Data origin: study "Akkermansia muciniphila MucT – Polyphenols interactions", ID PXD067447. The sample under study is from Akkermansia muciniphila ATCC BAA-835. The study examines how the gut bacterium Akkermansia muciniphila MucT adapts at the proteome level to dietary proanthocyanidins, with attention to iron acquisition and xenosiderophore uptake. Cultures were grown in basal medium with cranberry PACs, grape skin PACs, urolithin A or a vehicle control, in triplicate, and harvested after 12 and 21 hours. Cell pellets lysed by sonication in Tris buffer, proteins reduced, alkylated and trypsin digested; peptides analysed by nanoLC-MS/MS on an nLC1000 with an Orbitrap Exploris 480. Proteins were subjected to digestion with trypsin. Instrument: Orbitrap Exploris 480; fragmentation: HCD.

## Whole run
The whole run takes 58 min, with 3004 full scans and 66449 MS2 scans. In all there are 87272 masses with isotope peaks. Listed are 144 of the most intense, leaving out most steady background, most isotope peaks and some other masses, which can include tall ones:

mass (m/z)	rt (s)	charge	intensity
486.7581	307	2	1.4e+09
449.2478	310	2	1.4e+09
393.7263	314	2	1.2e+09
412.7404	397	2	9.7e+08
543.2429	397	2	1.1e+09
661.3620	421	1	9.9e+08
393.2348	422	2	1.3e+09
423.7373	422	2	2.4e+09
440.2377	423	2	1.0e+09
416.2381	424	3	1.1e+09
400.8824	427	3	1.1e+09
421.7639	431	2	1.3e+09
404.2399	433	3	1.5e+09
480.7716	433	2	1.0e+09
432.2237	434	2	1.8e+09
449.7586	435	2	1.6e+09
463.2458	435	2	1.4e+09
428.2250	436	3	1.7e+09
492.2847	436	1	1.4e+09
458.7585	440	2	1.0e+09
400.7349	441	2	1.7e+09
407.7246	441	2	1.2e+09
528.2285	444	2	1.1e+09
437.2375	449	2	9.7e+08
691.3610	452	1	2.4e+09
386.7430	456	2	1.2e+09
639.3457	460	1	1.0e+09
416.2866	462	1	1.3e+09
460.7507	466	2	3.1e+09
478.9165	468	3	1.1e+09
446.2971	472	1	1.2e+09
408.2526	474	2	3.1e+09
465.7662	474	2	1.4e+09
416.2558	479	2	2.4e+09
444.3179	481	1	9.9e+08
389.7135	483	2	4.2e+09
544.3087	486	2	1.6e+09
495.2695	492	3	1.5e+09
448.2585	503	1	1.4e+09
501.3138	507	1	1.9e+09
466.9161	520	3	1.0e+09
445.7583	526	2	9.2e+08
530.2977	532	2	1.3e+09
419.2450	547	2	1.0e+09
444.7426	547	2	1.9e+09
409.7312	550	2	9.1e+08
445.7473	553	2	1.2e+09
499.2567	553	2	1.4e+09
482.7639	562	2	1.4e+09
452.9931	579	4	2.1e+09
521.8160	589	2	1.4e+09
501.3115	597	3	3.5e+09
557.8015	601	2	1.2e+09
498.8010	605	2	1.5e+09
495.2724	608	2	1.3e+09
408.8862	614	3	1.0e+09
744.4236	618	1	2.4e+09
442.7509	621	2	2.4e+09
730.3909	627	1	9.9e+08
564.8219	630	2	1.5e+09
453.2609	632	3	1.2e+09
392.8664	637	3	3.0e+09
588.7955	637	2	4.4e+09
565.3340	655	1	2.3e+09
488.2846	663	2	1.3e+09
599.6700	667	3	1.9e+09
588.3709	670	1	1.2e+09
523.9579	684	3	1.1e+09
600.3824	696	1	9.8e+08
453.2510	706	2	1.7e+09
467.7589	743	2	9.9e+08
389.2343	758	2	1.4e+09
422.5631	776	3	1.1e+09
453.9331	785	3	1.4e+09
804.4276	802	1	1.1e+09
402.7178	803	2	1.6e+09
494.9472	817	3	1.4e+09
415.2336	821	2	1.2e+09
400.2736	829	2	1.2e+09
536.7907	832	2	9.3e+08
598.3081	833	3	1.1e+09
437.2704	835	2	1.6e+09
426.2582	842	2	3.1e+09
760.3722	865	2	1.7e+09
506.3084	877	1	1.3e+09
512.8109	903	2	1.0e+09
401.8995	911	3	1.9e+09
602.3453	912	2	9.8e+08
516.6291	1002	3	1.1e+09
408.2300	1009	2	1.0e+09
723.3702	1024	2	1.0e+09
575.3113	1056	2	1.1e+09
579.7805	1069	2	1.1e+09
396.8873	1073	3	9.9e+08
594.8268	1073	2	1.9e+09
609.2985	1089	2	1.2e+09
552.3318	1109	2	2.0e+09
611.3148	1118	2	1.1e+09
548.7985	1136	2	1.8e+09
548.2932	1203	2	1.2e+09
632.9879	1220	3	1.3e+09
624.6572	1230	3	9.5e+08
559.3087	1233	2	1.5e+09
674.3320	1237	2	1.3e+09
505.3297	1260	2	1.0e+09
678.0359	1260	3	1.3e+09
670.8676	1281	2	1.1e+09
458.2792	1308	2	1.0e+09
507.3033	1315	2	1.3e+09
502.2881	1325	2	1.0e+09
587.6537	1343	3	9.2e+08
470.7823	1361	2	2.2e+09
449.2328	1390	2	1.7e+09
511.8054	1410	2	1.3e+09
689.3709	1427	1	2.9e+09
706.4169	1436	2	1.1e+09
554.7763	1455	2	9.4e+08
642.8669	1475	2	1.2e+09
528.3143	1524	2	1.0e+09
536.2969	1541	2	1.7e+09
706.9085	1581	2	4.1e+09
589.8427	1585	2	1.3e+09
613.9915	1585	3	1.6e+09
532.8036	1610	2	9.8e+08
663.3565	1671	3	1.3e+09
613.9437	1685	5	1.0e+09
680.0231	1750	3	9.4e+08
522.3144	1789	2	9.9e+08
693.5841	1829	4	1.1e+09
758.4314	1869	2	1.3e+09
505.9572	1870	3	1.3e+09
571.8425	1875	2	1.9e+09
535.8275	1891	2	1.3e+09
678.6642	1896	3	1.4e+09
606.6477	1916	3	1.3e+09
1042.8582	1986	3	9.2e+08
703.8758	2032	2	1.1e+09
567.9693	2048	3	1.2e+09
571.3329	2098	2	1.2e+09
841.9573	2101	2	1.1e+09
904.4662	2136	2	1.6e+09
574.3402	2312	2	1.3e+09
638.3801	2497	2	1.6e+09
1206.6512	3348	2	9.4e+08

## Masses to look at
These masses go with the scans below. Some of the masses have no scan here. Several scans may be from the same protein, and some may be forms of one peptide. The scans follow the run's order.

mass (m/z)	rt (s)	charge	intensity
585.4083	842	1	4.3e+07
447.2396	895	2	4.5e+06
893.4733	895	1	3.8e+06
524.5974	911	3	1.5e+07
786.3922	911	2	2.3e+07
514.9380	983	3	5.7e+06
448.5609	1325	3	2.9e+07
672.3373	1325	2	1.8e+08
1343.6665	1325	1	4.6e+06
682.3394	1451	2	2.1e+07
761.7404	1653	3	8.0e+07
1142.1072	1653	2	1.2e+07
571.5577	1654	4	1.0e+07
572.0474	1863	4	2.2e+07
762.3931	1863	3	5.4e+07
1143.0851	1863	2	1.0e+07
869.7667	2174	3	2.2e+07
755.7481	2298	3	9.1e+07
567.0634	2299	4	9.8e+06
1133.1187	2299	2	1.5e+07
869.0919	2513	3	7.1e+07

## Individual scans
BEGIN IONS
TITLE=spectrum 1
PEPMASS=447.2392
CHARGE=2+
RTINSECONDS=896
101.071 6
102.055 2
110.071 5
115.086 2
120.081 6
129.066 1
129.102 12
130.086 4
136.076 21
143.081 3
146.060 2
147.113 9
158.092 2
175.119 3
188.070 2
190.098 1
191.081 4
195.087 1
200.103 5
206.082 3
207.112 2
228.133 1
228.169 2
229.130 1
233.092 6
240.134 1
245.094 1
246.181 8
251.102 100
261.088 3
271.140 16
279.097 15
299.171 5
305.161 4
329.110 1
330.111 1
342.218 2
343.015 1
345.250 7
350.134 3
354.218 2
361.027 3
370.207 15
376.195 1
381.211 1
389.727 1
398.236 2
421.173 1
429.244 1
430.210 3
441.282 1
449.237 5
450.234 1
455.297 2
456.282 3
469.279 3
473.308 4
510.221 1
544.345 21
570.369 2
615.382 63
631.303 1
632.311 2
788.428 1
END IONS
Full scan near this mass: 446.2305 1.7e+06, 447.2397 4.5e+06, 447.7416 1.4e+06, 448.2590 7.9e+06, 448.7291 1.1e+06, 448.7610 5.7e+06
Possible identities:
1. DYAAQVVK | 0.99
From: Serine hydroxymethyltransferase (glyA, B2UM06)
Fragment ions: y1 at 147.113, y2 at 246.181, y3 at 345.250, y4 at 473.308, y5 at 544.345, y6 at 615.382, y7++ at 389.727, b2 at 279.097, b3 at 350.134, b4 at 421.173, y1-H2O at 129.102, y1-NH3 at 130.086, y2-H2O at 228.169, y4-H2O at 455.297, y4-NH3 at 456.282, y7-NH3++ at 381.211, b2-H2O at 261.088, a2 at 251.102, AA-CO internal at 115.086, AA internal at 143.081, AQ internal at 200.103, QV internal at 228.133, AAQ internal at 271.140, AQV internal at 299.171, AAQV internal at 370.207, imm. Q at 101.071, imm. Y at 136.076

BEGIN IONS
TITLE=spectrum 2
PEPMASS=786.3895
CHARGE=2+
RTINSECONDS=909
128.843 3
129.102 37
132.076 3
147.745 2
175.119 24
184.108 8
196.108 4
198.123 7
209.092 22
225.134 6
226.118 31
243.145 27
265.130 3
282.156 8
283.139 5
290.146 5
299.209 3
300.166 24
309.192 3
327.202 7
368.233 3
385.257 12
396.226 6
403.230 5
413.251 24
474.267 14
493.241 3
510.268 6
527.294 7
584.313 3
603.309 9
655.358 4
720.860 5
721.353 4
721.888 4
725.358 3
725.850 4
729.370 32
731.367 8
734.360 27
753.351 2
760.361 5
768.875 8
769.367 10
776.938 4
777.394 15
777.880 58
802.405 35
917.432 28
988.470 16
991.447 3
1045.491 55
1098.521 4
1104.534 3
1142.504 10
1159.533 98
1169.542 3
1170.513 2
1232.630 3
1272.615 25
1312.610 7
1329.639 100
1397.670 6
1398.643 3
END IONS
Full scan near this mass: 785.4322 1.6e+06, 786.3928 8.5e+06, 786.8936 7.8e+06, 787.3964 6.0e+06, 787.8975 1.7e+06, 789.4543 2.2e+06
Possible identities:
1. NKGINGADAQEALDR | 0.99
From: Serine hydroxymethyltransferase (glyA, B2UM06)
Fragment ions: y1 at 175.119, y2 at 290.146, y3 at 403.230, y4 at 474.267, y5 at 603.309, y6 at 731.367, y7 at 802.405, y8 at 917.432, y9 at 988.470, y10 at 1045.491, y11 at 1159.533, y12 at 1272.615, y13 at 1329.639, y14++ at 729.370, b2 at 243.145, b3 at 300.166, b4 at 413.251, b5 at 527.294, b6 at 584.313, b7 at 655.358, b11 at 1098.521, b14 at 1397.670, y11-NH3 at 1142.504, y13-NH3 at 1312.610, y14-NH3++ at 720.860, b2-H2O at 225.134, b2-NH3 at 226.118, b3-H2O at 282.156, b3-NH3 at 283.139, b4-NH3 at 396.226, b5-NH3 at 510.268, b8-NH3 at 753.351, a4 at 385.257, p-H2O++ at 777.394, p-NH3++ at 777.880, KGI internal at 299.209

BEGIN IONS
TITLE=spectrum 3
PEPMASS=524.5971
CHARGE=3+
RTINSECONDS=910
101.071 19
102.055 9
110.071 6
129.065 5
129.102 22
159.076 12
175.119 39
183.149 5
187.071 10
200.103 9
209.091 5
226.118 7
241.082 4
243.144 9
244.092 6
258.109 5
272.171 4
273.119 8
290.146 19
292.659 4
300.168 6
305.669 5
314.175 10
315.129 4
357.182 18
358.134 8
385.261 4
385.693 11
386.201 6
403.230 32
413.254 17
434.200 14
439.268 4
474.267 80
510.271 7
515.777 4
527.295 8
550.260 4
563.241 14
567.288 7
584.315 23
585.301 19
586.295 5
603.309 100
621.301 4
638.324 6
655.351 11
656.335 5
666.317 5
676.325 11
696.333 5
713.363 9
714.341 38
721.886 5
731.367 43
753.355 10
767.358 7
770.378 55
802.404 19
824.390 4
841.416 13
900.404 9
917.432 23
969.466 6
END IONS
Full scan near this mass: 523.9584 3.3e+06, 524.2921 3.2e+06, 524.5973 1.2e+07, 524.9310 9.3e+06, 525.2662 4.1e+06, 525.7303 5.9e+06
Same neutral mass as scan 2, at another charge and at about the same time. Recurring here: scan 2's y1, y2, y3, y4, y5, y6, y7 and y8.
Possible identities:
1. NKGINGADAQEALDR | 0.99
From: Serine hydroxymethyltransferase (glyA, B2UM06)
Fragment ions: y1 at 175.119, y2 at 290.146, y3 at 403.230, y4 at 474.267, y5 at 603.309, y6 at 731.367, y7 at 802.404, y8 at 917.432, b2 at 243.144, b3 at 300.168, b4 at 413.254, b5 at 527.295, b6 at 584.315, b6++ at 292.659, b7 at 655.351, b8 at 770.378, b8++ at 385.693, b9 at 841.416, b10 at 969.466, y2-NH3 at 273.119, y3-NH3 at 386.201, y5-H2O at 585.301, y6-H2O at 713.363, y6-NH3 at 714.341, y6-H2O++ at 357.182, y8-NH3 at 900.404, b2-NH3 at 226.118, b5-NH3 at 510.271, b6-NH3 at 567.288, b7-NH3 at 638.324, b8-NH3 at 753.355, b9-NH3 at 824.390, a3 at 272.171, GA internal at 129.065, AD-CO internal at 159.076, AD internal at 187.071, AQ internal at 200.103, GAD internal at 244.092, QE internal at 258.109, DAQ internal at 315.129, NGAD internal at 358.134, imm. Q at 101.071, imm. E at 102.055

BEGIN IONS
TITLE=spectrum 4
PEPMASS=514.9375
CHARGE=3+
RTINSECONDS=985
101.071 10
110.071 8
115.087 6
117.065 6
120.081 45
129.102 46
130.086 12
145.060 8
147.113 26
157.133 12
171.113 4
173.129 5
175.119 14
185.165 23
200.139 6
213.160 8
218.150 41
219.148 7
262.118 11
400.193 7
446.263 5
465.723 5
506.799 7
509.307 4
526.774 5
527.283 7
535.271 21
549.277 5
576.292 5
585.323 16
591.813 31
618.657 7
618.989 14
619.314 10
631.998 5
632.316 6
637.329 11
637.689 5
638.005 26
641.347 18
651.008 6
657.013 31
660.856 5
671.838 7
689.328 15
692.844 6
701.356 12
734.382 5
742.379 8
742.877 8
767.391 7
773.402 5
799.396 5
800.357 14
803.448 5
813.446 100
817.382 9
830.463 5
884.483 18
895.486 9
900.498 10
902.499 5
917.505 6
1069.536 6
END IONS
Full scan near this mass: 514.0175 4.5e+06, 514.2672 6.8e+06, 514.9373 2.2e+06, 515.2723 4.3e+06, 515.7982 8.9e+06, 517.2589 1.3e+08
Possible identities:
1. GGFVIC(+71.04)KEEYAKK | 0.90
From: Serine hydroxymethyltransferase (glyA, B2UM06)
Fragment ions: y1 at 147.113, y4 at 509.307, y6 at 767.391, y7 at 895.486, y8 at 1069.536, y8++ at 535.271, y9++ at 591.813, y10++ at 641.347, b3 at 262.118, y1-H2O at 129.102, y1-NH3 at 130.086, y12-H2O++ at 734.382, imm. F at 120.081

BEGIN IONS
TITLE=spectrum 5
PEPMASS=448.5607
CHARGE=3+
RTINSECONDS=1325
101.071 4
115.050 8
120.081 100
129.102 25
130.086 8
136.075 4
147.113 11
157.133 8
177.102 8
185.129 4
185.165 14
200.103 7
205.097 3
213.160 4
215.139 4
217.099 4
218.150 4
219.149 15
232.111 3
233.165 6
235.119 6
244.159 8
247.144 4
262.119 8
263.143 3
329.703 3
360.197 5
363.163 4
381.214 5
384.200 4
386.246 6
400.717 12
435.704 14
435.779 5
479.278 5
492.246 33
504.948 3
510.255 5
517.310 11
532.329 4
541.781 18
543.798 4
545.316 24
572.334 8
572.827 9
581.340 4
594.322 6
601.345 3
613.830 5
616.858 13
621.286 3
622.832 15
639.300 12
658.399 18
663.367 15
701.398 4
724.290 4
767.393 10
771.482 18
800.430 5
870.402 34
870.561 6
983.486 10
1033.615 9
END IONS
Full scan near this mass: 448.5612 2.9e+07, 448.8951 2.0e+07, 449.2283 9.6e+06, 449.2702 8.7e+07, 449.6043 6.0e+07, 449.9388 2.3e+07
Compared with scan 4, this peptide measures about 199.13 Da lighter. Recurring here: scan 4's b3 and y1. Moved by the same mass, divided by the ion's charge: scan 4's y8 to 870.402 (y7 here), y8++ to 435.704 (y7++ here), y9++ to 492.246 (y8++ here), y10++ to 541.781 (y9++ here).
Possible identities:
1. GGFVICKEEYAK | 0.99
From: Serine hydroxymethyltransferase (glyA, B2UM06)
Fragment ions: y1 at 147.113, y2 at 218.150, y3 at 381.214, y4 at 510.255, y5 at 639.300, y6 at 767.393, y6++ at 384.200, y7 at 870.402, y7++ at 435.704, y8 at 983.486, y8++ at 492.246, y9++ at 541.781, b2 at 115.050, b3 at 262.119, y1-H2O at 129.102, y1-NH3 at 130.086, y5-H2O at 621.286, GF-CO internal at 177.102, VI-CO internal at 185.165, GF internal at 205.097, VI internal at 213.160, IC internal at 217.099, FV-CO internal at 219.149, CK internal at 232.111, FV internal at 247.144, imm. F at 120.081, imm. Y at 136.075
Another precursor seems to contribute: IAQYVLLGKGGAR [z=3] - b2 at 185.129, y4 at 360.197, y6 at 545.316, y7 at 658.399, y8 at 771.482, y10 at 1033.615

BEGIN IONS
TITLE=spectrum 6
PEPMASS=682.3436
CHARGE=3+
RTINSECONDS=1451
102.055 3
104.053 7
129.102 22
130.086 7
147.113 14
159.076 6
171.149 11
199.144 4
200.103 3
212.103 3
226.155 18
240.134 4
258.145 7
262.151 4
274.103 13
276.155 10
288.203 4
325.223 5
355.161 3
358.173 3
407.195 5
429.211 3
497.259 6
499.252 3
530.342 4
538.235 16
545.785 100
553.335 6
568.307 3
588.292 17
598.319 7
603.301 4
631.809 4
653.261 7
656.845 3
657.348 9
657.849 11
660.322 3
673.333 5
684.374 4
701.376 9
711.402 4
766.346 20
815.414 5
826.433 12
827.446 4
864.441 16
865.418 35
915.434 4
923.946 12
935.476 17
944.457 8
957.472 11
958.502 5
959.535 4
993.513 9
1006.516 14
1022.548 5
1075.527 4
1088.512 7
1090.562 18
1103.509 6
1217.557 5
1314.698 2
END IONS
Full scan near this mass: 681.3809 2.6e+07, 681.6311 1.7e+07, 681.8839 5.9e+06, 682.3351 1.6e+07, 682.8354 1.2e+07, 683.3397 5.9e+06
Possible identities:
1. VVSNGTDNHVFMVDLRNK | 0.60
From: Serine hydroxymethyltransferase (glyA, B2UM06), if the peptide is right
Fragment ions: y1 at 147.113, y4 at 530.342, y8 at 1022.548, y16++ at 923.946, b2 at 199.144, y1-H2O at 129.102, y1-NH3 at 130.086, y16-NH3++ at 915.434, a2 at 171.149, imm. M at 104.053
Another precursor seems to contribute: TGDPKVLDMMEK [z=2] - b2 at 159.076, b3 at 274.103, y2 at 276.155, y3 at 407.195, b5 at 499.252, y4 at 538.235, b6 at 598.319, y5 at 653.261, b7 at 711.402, y6 at 766.346, b8 at 826.433, y7 at 865.418, b9 at 957.472, y8 at 993.513, b10 at 1088.512, y9 at 1090.562, b11 at 1217.557

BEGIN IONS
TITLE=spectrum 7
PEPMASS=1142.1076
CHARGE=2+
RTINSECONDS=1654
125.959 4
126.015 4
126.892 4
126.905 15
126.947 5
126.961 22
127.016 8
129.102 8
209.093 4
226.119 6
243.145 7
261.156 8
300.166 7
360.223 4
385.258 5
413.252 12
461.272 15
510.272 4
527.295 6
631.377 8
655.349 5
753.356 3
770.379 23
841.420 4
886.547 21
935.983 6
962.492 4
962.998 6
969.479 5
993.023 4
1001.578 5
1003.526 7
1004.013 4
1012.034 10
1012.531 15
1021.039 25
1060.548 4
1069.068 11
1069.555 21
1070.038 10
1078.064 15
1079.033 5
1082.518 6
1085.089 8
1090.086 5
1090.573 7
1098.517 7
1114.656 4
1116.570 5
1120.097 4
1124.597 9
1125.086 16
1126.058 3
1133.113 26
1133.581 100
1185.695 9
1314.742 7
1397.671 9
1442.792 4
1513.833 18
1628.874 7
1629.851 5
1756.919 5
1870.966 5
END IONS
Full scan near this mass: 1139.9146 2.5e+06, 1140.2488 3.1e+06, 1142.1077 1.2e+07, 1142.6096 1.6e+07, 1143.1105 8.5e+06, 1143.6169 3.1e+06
Relative to scan 3, the neutral mass is about 711.43 Da heavier. The peaks in common include scan 3's b2, b3, b4, b5, b7, b8, b9 and b10. Shifted by that mass: that scan's y1 to 886.547 (y8 here), y2 to 1001.578 (y9 here), y3 to 1114.656 (y10 here), y4 to 1185.695 (y11 here), y5 to 1314.742 (y12 here).
Possible identities:
1. NKGINGADAQEALDRVGITVNK | 0.99
From: Serine hydroxymethyltransferase (glyA, B2UM06)
Fragment ions: y2 at 261.156, y3 at 360.223, y4 at 461.272, y6 at 631.377, y8 at 886.547, y9 at 1001.578, y10 at 1114.656, y11 at 1185.695, y12 at 1314.742, y13 at 1442.792, y14 at 1513.833, y15 at 1628.874, y17 at 1756.919, y18 at 1870.966, y18++ at 935.983, y20++ at 1021.039, y21++ at 1085.089, b2 at 243.145, b3 at 300.166, b4 at 413.252, b5 at 527.295, b7 at 655.349, b8 at 770.379, b9 at 841.420, b10 at 969.479, b11 at 1098.517, b14 at 1397.671, b19++ at 962.492, b20++ at 1012.034, b21++ at 1069.068, y1-H2O at 129.102, y20-NH3++ at 1012.531, b2-NH3 at 226.119, b5-NH3 at 510.272, b8-NH3 at 753.356, b20-NH3++ at 1003.526, b21-NH3++ at 1060.548, a4 at 385.258, p-H2O++ at 1133.113, p-NH3++ at 1133.581, b19++ 13C at 962.998

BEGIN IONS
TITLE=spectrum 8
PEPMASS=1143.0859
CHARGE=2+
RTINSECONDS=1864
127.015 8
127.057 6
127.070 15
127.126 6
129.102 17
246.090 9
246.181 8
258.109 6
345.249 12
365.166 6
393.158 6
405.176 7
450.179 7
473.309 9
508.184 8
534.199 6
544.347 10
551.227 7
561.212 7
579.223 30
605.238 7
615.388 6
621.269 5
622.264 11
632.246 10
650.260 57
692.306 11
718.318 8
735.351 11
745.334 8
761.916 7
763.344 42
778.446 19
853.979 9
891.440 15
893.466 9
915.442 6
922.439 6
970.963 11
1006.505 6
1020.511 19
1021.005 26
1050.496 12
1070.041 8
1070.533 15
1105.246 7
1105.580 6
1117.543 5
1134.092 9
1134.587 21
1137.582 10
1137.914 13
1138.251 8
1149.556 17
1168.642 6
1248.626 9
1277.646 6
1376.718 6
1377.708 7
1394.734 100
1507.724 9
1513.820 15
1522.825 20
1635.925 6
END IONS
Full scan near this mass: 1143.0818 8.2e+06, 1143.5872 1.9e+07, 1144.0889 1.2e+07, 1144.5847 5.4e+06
Compared with scan 1, this peptide measures about 1391.69 Da heavier. The peaks in common include that scan's y2, y3, y4, y5 and y6.
Possible identities:
1. AACFGEALKPEFKDYAAQVVK | 0.99
From: Serine hydroxymethyltransferase (glyA, B2UM06)
Fragment ions: y2 at 246.181, y3 at 345.249, y4 at 473.309, y5 at 544.347, y6 at 615.388, y7 at 778.446, y8 at 893.466, y10 at 1168.642, y12 at 1394.734, y13 at 1522.825, y13++ at 761.916, y14 at 1635.925, y15++ at 853.979, b3 at 246.090, b4 at 393.158, b5 at 450.179, b6 at 579.223, b7 at 650.260, b8 at 763.344, b9 at 891.440, b11 at 1117.543, b14 at 1507.724, b18++ at 970.963, b20++ at 1070.041, y1-H2O at 129.102, y12-H2O at 1376.718, y12-NH3 at 1377.708, b6-H2O at 561.212, b7-H2O at 632.246, b8-H2O at 745.334, a4 at 365.166, a6 at 551.227, a7 at 622.264, a8 at 735.351, p-H2O++ at 1134.092, GEA internal at 258.109, FGEA internal at 405.176, p-H2O++ 13C at 1134.587

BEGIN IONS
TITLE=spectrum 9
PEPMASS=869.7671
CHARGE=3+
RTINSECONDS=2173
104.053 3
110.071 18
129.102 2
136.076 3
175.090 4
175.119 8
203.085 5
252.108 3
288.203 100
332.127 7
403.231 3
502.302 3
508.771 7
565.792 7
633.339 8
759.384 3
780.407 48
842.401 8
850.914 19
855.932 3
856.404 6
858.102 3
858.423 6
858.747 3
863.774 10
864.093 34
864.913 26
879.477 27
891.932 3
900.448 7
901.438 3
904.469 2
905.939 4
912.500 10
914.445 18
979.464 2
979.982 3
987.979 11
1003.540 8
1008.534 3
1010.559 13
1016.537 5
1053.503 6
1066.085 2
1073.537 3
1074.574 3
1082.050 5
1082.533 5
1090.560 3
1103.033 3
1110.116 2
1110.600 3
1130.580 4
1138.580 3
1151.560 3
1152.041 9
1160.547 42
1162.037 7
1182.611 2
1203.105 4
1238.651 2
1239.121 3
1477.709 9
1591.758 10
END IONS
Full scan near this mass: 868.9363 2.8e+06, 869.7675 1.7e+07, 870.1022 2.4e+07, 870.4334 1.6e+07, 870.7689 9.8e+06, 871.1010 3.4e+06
Possible identities:
1. MAELGFRVVSNGTDNHVFMVDLR | 0.99
From: Serine hydroxymethyltransferase (glyA, B2UM06)
Fragment ions: y1 at 175.119, y2 at 288.203, y3 at 403.231, y4 at 502.302, y5 at 633.339, y6 at 780.407, y7 at 879.477, y8 at 1016.537, y8++ at 508.771, y9 at 1130.580, y9++ at 565.792, y19++ at 1082.050, y20++ at 1138.580, y21++ at 1203.105, b2 at 203.085, b3 at 332.127, b8 at 904.469, b9 at 1003.540, b14 at 1477.709, b15 at 1591.758, b16++ at 864.913, b17++ at 914.445, b18++ at 987.979, b19++ at 1053.503, b20++ at 1103.033, b21++ at 1160.547, b10-NH3 at 1073.537, b16-NH3++ at 856.404, b17-NH3++ at 905.939, b18-NH3++ at 979.464, b21-NH3++ at 1152.041, a2 at 175.090, p-NH3+++ at 864.093, NH internal at 252.108, imm. M at 104.053, imm. H at 110.071

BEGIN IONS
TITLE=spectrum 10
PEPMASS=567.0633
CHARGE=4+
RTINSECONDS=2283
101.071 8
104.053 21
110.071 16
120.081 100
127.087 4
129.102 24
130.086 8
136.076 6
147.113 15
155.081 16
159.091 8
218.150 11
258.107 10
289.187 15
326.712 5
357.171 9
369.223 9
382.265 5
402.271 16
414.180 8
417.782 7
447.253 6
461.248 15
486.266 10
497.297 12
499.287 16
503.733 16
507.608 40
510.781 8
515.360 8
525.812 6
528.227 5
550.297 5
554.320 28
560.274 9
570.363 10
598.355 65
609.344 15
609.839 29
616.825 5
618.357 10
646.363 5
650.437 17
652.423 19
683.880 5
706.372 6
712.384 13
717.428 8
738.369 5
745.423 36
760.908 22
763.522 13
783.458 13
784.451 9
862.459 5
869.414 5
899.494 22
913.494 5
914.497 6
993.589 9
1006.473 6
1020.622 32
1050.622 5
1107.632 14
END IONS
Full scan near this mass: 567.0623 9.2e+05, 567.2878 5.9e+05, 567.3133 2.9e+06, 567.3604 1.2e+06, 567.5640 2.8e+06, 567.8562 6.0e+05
Possible identities:
1. KLDAAVFPGMQGGPLMHIIAAK | 0.99
From: Serine hydroxymethyltransferase (glyA, B2UM06)
Fragment ions: y1 at 147.113, y2 at 218.150, y3 at 289.187, y4 at 402.271, y5 at 515.360, y6 at 652.423, y6++ at 326.712, y7 at 783.458, y9 at 993.589, y9++ at 497.297, y10 at 1050.622, y10++ at 525.812, y11 at 1107.632, y11++ at 554.320, y12++ at 618.357, y13++ at 683.880, y14++ at 712.384, y15++ at 760.908, y15+++ at 507.608, b5 at 499.287, b6 at 598.355, b7 at 745.423, b9 at 899.494, y1-H2O at 129.102, y1-NH3 at 130.086, y12-NH3++ at 609.839, a6 at 570.363, a7 at 717.428, PG-CO internal at 127.087, PG internal at 155.081, DAA internal at 258.107, PGMQ internal at 414.180, PGMQGG internal at 528.227, imm. Q at 101.071, imm. M at 104.053, imm. H at 110.071, imm. F at 120.081

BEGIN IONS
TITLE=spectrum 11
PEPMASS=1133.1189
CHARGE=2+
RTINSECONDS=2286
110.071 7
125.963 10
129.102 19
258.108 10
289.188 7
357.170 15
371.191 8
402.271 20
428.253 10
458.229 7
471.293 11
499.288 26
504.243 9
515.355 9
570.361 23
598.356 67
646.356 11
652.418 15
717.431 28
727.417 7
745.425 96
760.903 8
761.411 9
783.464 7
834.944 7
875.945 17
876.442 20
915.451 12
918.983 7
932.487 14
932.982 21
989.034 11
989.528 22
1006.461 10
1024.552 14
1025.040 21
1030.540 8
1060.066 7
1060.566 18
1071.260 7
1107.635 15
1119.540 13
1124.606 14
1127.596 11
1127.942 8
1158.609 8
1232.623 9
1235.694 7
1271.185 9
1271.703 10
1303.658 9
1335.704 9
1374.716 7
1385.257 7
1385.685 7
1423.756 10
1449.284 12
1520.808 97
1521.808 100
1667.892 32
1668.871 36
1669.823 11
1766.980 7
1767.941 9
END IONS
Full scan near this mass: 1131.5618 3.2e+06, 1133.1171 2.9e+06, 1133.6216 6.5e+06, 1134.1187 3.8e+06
Same neutral mass as scan 10, in a different charge state and at about the same time. Shared peaks include that scan's b7, y3, y4, y5, y6, y7, y11 and y15++.
Possible identities:
1. KLDAAVFPGMQGGPLMHIIAAK | 0.99
From: Serine hydroxymethyltransferase (glyA, B2UM06)
Fragment ions: y3 at 289.188, y4 at 402.271, y5 at 515.355, y6 at 652.418, y7 at 783.464, y11 at 1107.635, y12 at 1235.694, y14 at 1423.756, y15 at 1520.808, y15++ at 760.903, y16 at 1667.892, b4 at 428.253, b5 at 499.288, b6 at 598.356, b7 at 745.425, b10 at 1030.540, b11 at 1158.609, b17++ at 875.945, b18++ at 932.487, b19++ at 989.034, b20++ at 1024.552, b21++ at 1060.066, y1-H2O at 129.102, y21-NH3++ at 1060.566, b7-H2O at 727.417, a5 at 471.293, a6 at 570.361, a7 at 717.431, p-NH3++ at 1124.606, DAA internal at 258.108, LDAA internal at 371.191, imm. H at 110.071, y15++ 13C at 761.411, b17++ 13C at 876.442, b18++ 13C at 932.982, b19++ 13C at 989.528, y15 13C at 1521.808

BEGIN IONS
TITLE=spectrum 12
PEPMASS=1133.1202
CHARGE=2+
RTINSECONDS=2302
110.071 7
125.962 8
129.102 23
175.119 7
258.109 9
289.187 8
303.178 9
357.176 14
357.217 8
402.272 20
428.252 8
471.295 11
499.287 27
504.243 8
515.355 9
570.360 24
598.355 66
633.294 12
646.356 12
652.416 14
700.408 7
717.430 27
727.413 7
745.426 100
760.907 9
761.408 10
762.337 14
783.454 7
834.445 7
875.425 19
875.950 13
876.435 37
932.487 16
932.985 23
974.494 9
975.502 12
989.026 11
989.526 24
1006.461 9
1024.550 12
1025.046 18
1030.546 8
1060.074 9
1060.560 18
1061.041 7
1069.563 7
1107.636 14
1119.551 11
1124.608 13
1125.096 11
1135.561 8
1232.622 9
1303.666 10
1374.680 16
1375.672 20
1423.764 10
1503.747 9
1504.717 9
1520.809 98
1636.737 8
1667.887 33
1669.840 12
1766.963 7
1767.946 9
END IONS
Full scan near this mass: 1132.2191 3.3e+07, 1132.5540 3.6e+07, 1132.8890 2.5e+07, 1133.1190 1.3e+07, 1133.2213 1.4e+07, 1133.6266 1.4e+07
The same neutral mass as scan 10, at another charge and at about the same time. Recurring here: that scan's b7, y3, y4, y5, y6, y7, y11 and y15++.
Possible identities:
1. KLDAAVFPGMQGGPLMHIIAAK | 0.99
From: Serine hydroxymethyltransferase (glyA, B2UM06)
Fragment ions: y3 at 289.187, y4 at 402.272, y5 at 515.355, y6 at 652.416, y7 at 783.454, y11 at 1107.636, y14 at 1423.764, y15 at 1520.809, y15++ at 760.907, y16 at 1667.887, y16++ at 834.445, y17 at 1766.963, b3 at 357.217, b4 at 428.252, b5 at 499.287, b6 at 598.355, b7 at 745.426, b10 at 1030.546, b17++ at 875.950, b18++ at 932.487, b19++ at 989.026, b20++ at 1024.550, b21++ at 1060.074, y1-H2O at 129.102, y21-NH3++ at 1060.560, b7-H2O at 727.413, a5 at 471.295, a6 at 570.360, a7 at 717.430, p-NH3++ at 1124.608, DAA internal at 258.109, DAAV internal at 357.176, imm. H at 110.071, y15++ 13C at 761.408, b18++ 13C at 932.985, b19++ 13C at 989.526, b20++ 13C at 1025.046

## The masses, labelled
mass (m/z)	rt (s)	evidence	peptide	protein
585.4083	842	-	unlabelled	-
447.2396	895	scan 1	DYAAQVVK	glyA
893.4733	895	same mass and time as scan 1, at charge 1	DYAAQVVK	glyA
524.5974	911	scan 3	NKGINGADAQEALDR	glyA
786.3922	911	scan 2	NKGINGADAQEALDR	glyA
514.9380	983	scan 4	GGFVIC(+71.04)KEEYAKK	glyA
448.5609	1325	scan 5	GGFVICKEEYAK	glyA
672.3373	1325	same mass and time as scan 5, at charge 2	GGFVICKEEYAK	glyA
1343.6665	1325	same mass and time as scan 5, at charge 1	GGFVICKEEYAK	glyA
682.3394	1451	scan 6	VVSNGTDNHVFMVDLRNK (uncertain)	glyA, if the peptide is right
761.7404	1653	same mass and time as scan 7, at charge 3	NKGINGADAQEALDRVGITVNK	glyA
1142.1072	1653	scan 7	NKGINGADAQEALDRVGITVNK	glyA
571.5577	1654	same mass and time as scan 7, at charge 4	NKGINGADAQEALDRVGITVNK	glyA
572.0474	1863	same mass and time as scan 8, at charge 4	AACFGEALKPEFKDYAAQVVK	glyA
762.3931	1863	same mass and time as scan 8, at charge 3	AACFGEALKPEFKDYAAQVVK	glyA
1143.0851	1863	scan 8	AACFGEALKPEFKDYAAQVVK	glyA
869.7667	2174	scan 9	MAELGFRVVSNGTDNHVFMVDLR	glyA
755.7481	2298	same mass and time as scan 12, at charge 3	KLDAAVFPGMQGGPLMHIIAAK	glyA
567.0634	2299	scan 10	KLDAAVFPGMQGGPLMHIIAAK	glyA
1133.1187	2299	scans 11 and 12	KLDAAVFPGMQGGPLMHIIAAK	glyA
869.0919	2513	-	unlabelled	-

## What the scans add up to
- Scans 1, 2, 3, 4, 5, 7, 8, 9, 10, 11 and 12: 8 peptides of Serine hydroxymethyltransferase (glyA, B2UM06). These scans cover residues 382-436 and 445-489 of its 566 residues. Scan 6 may belong here too.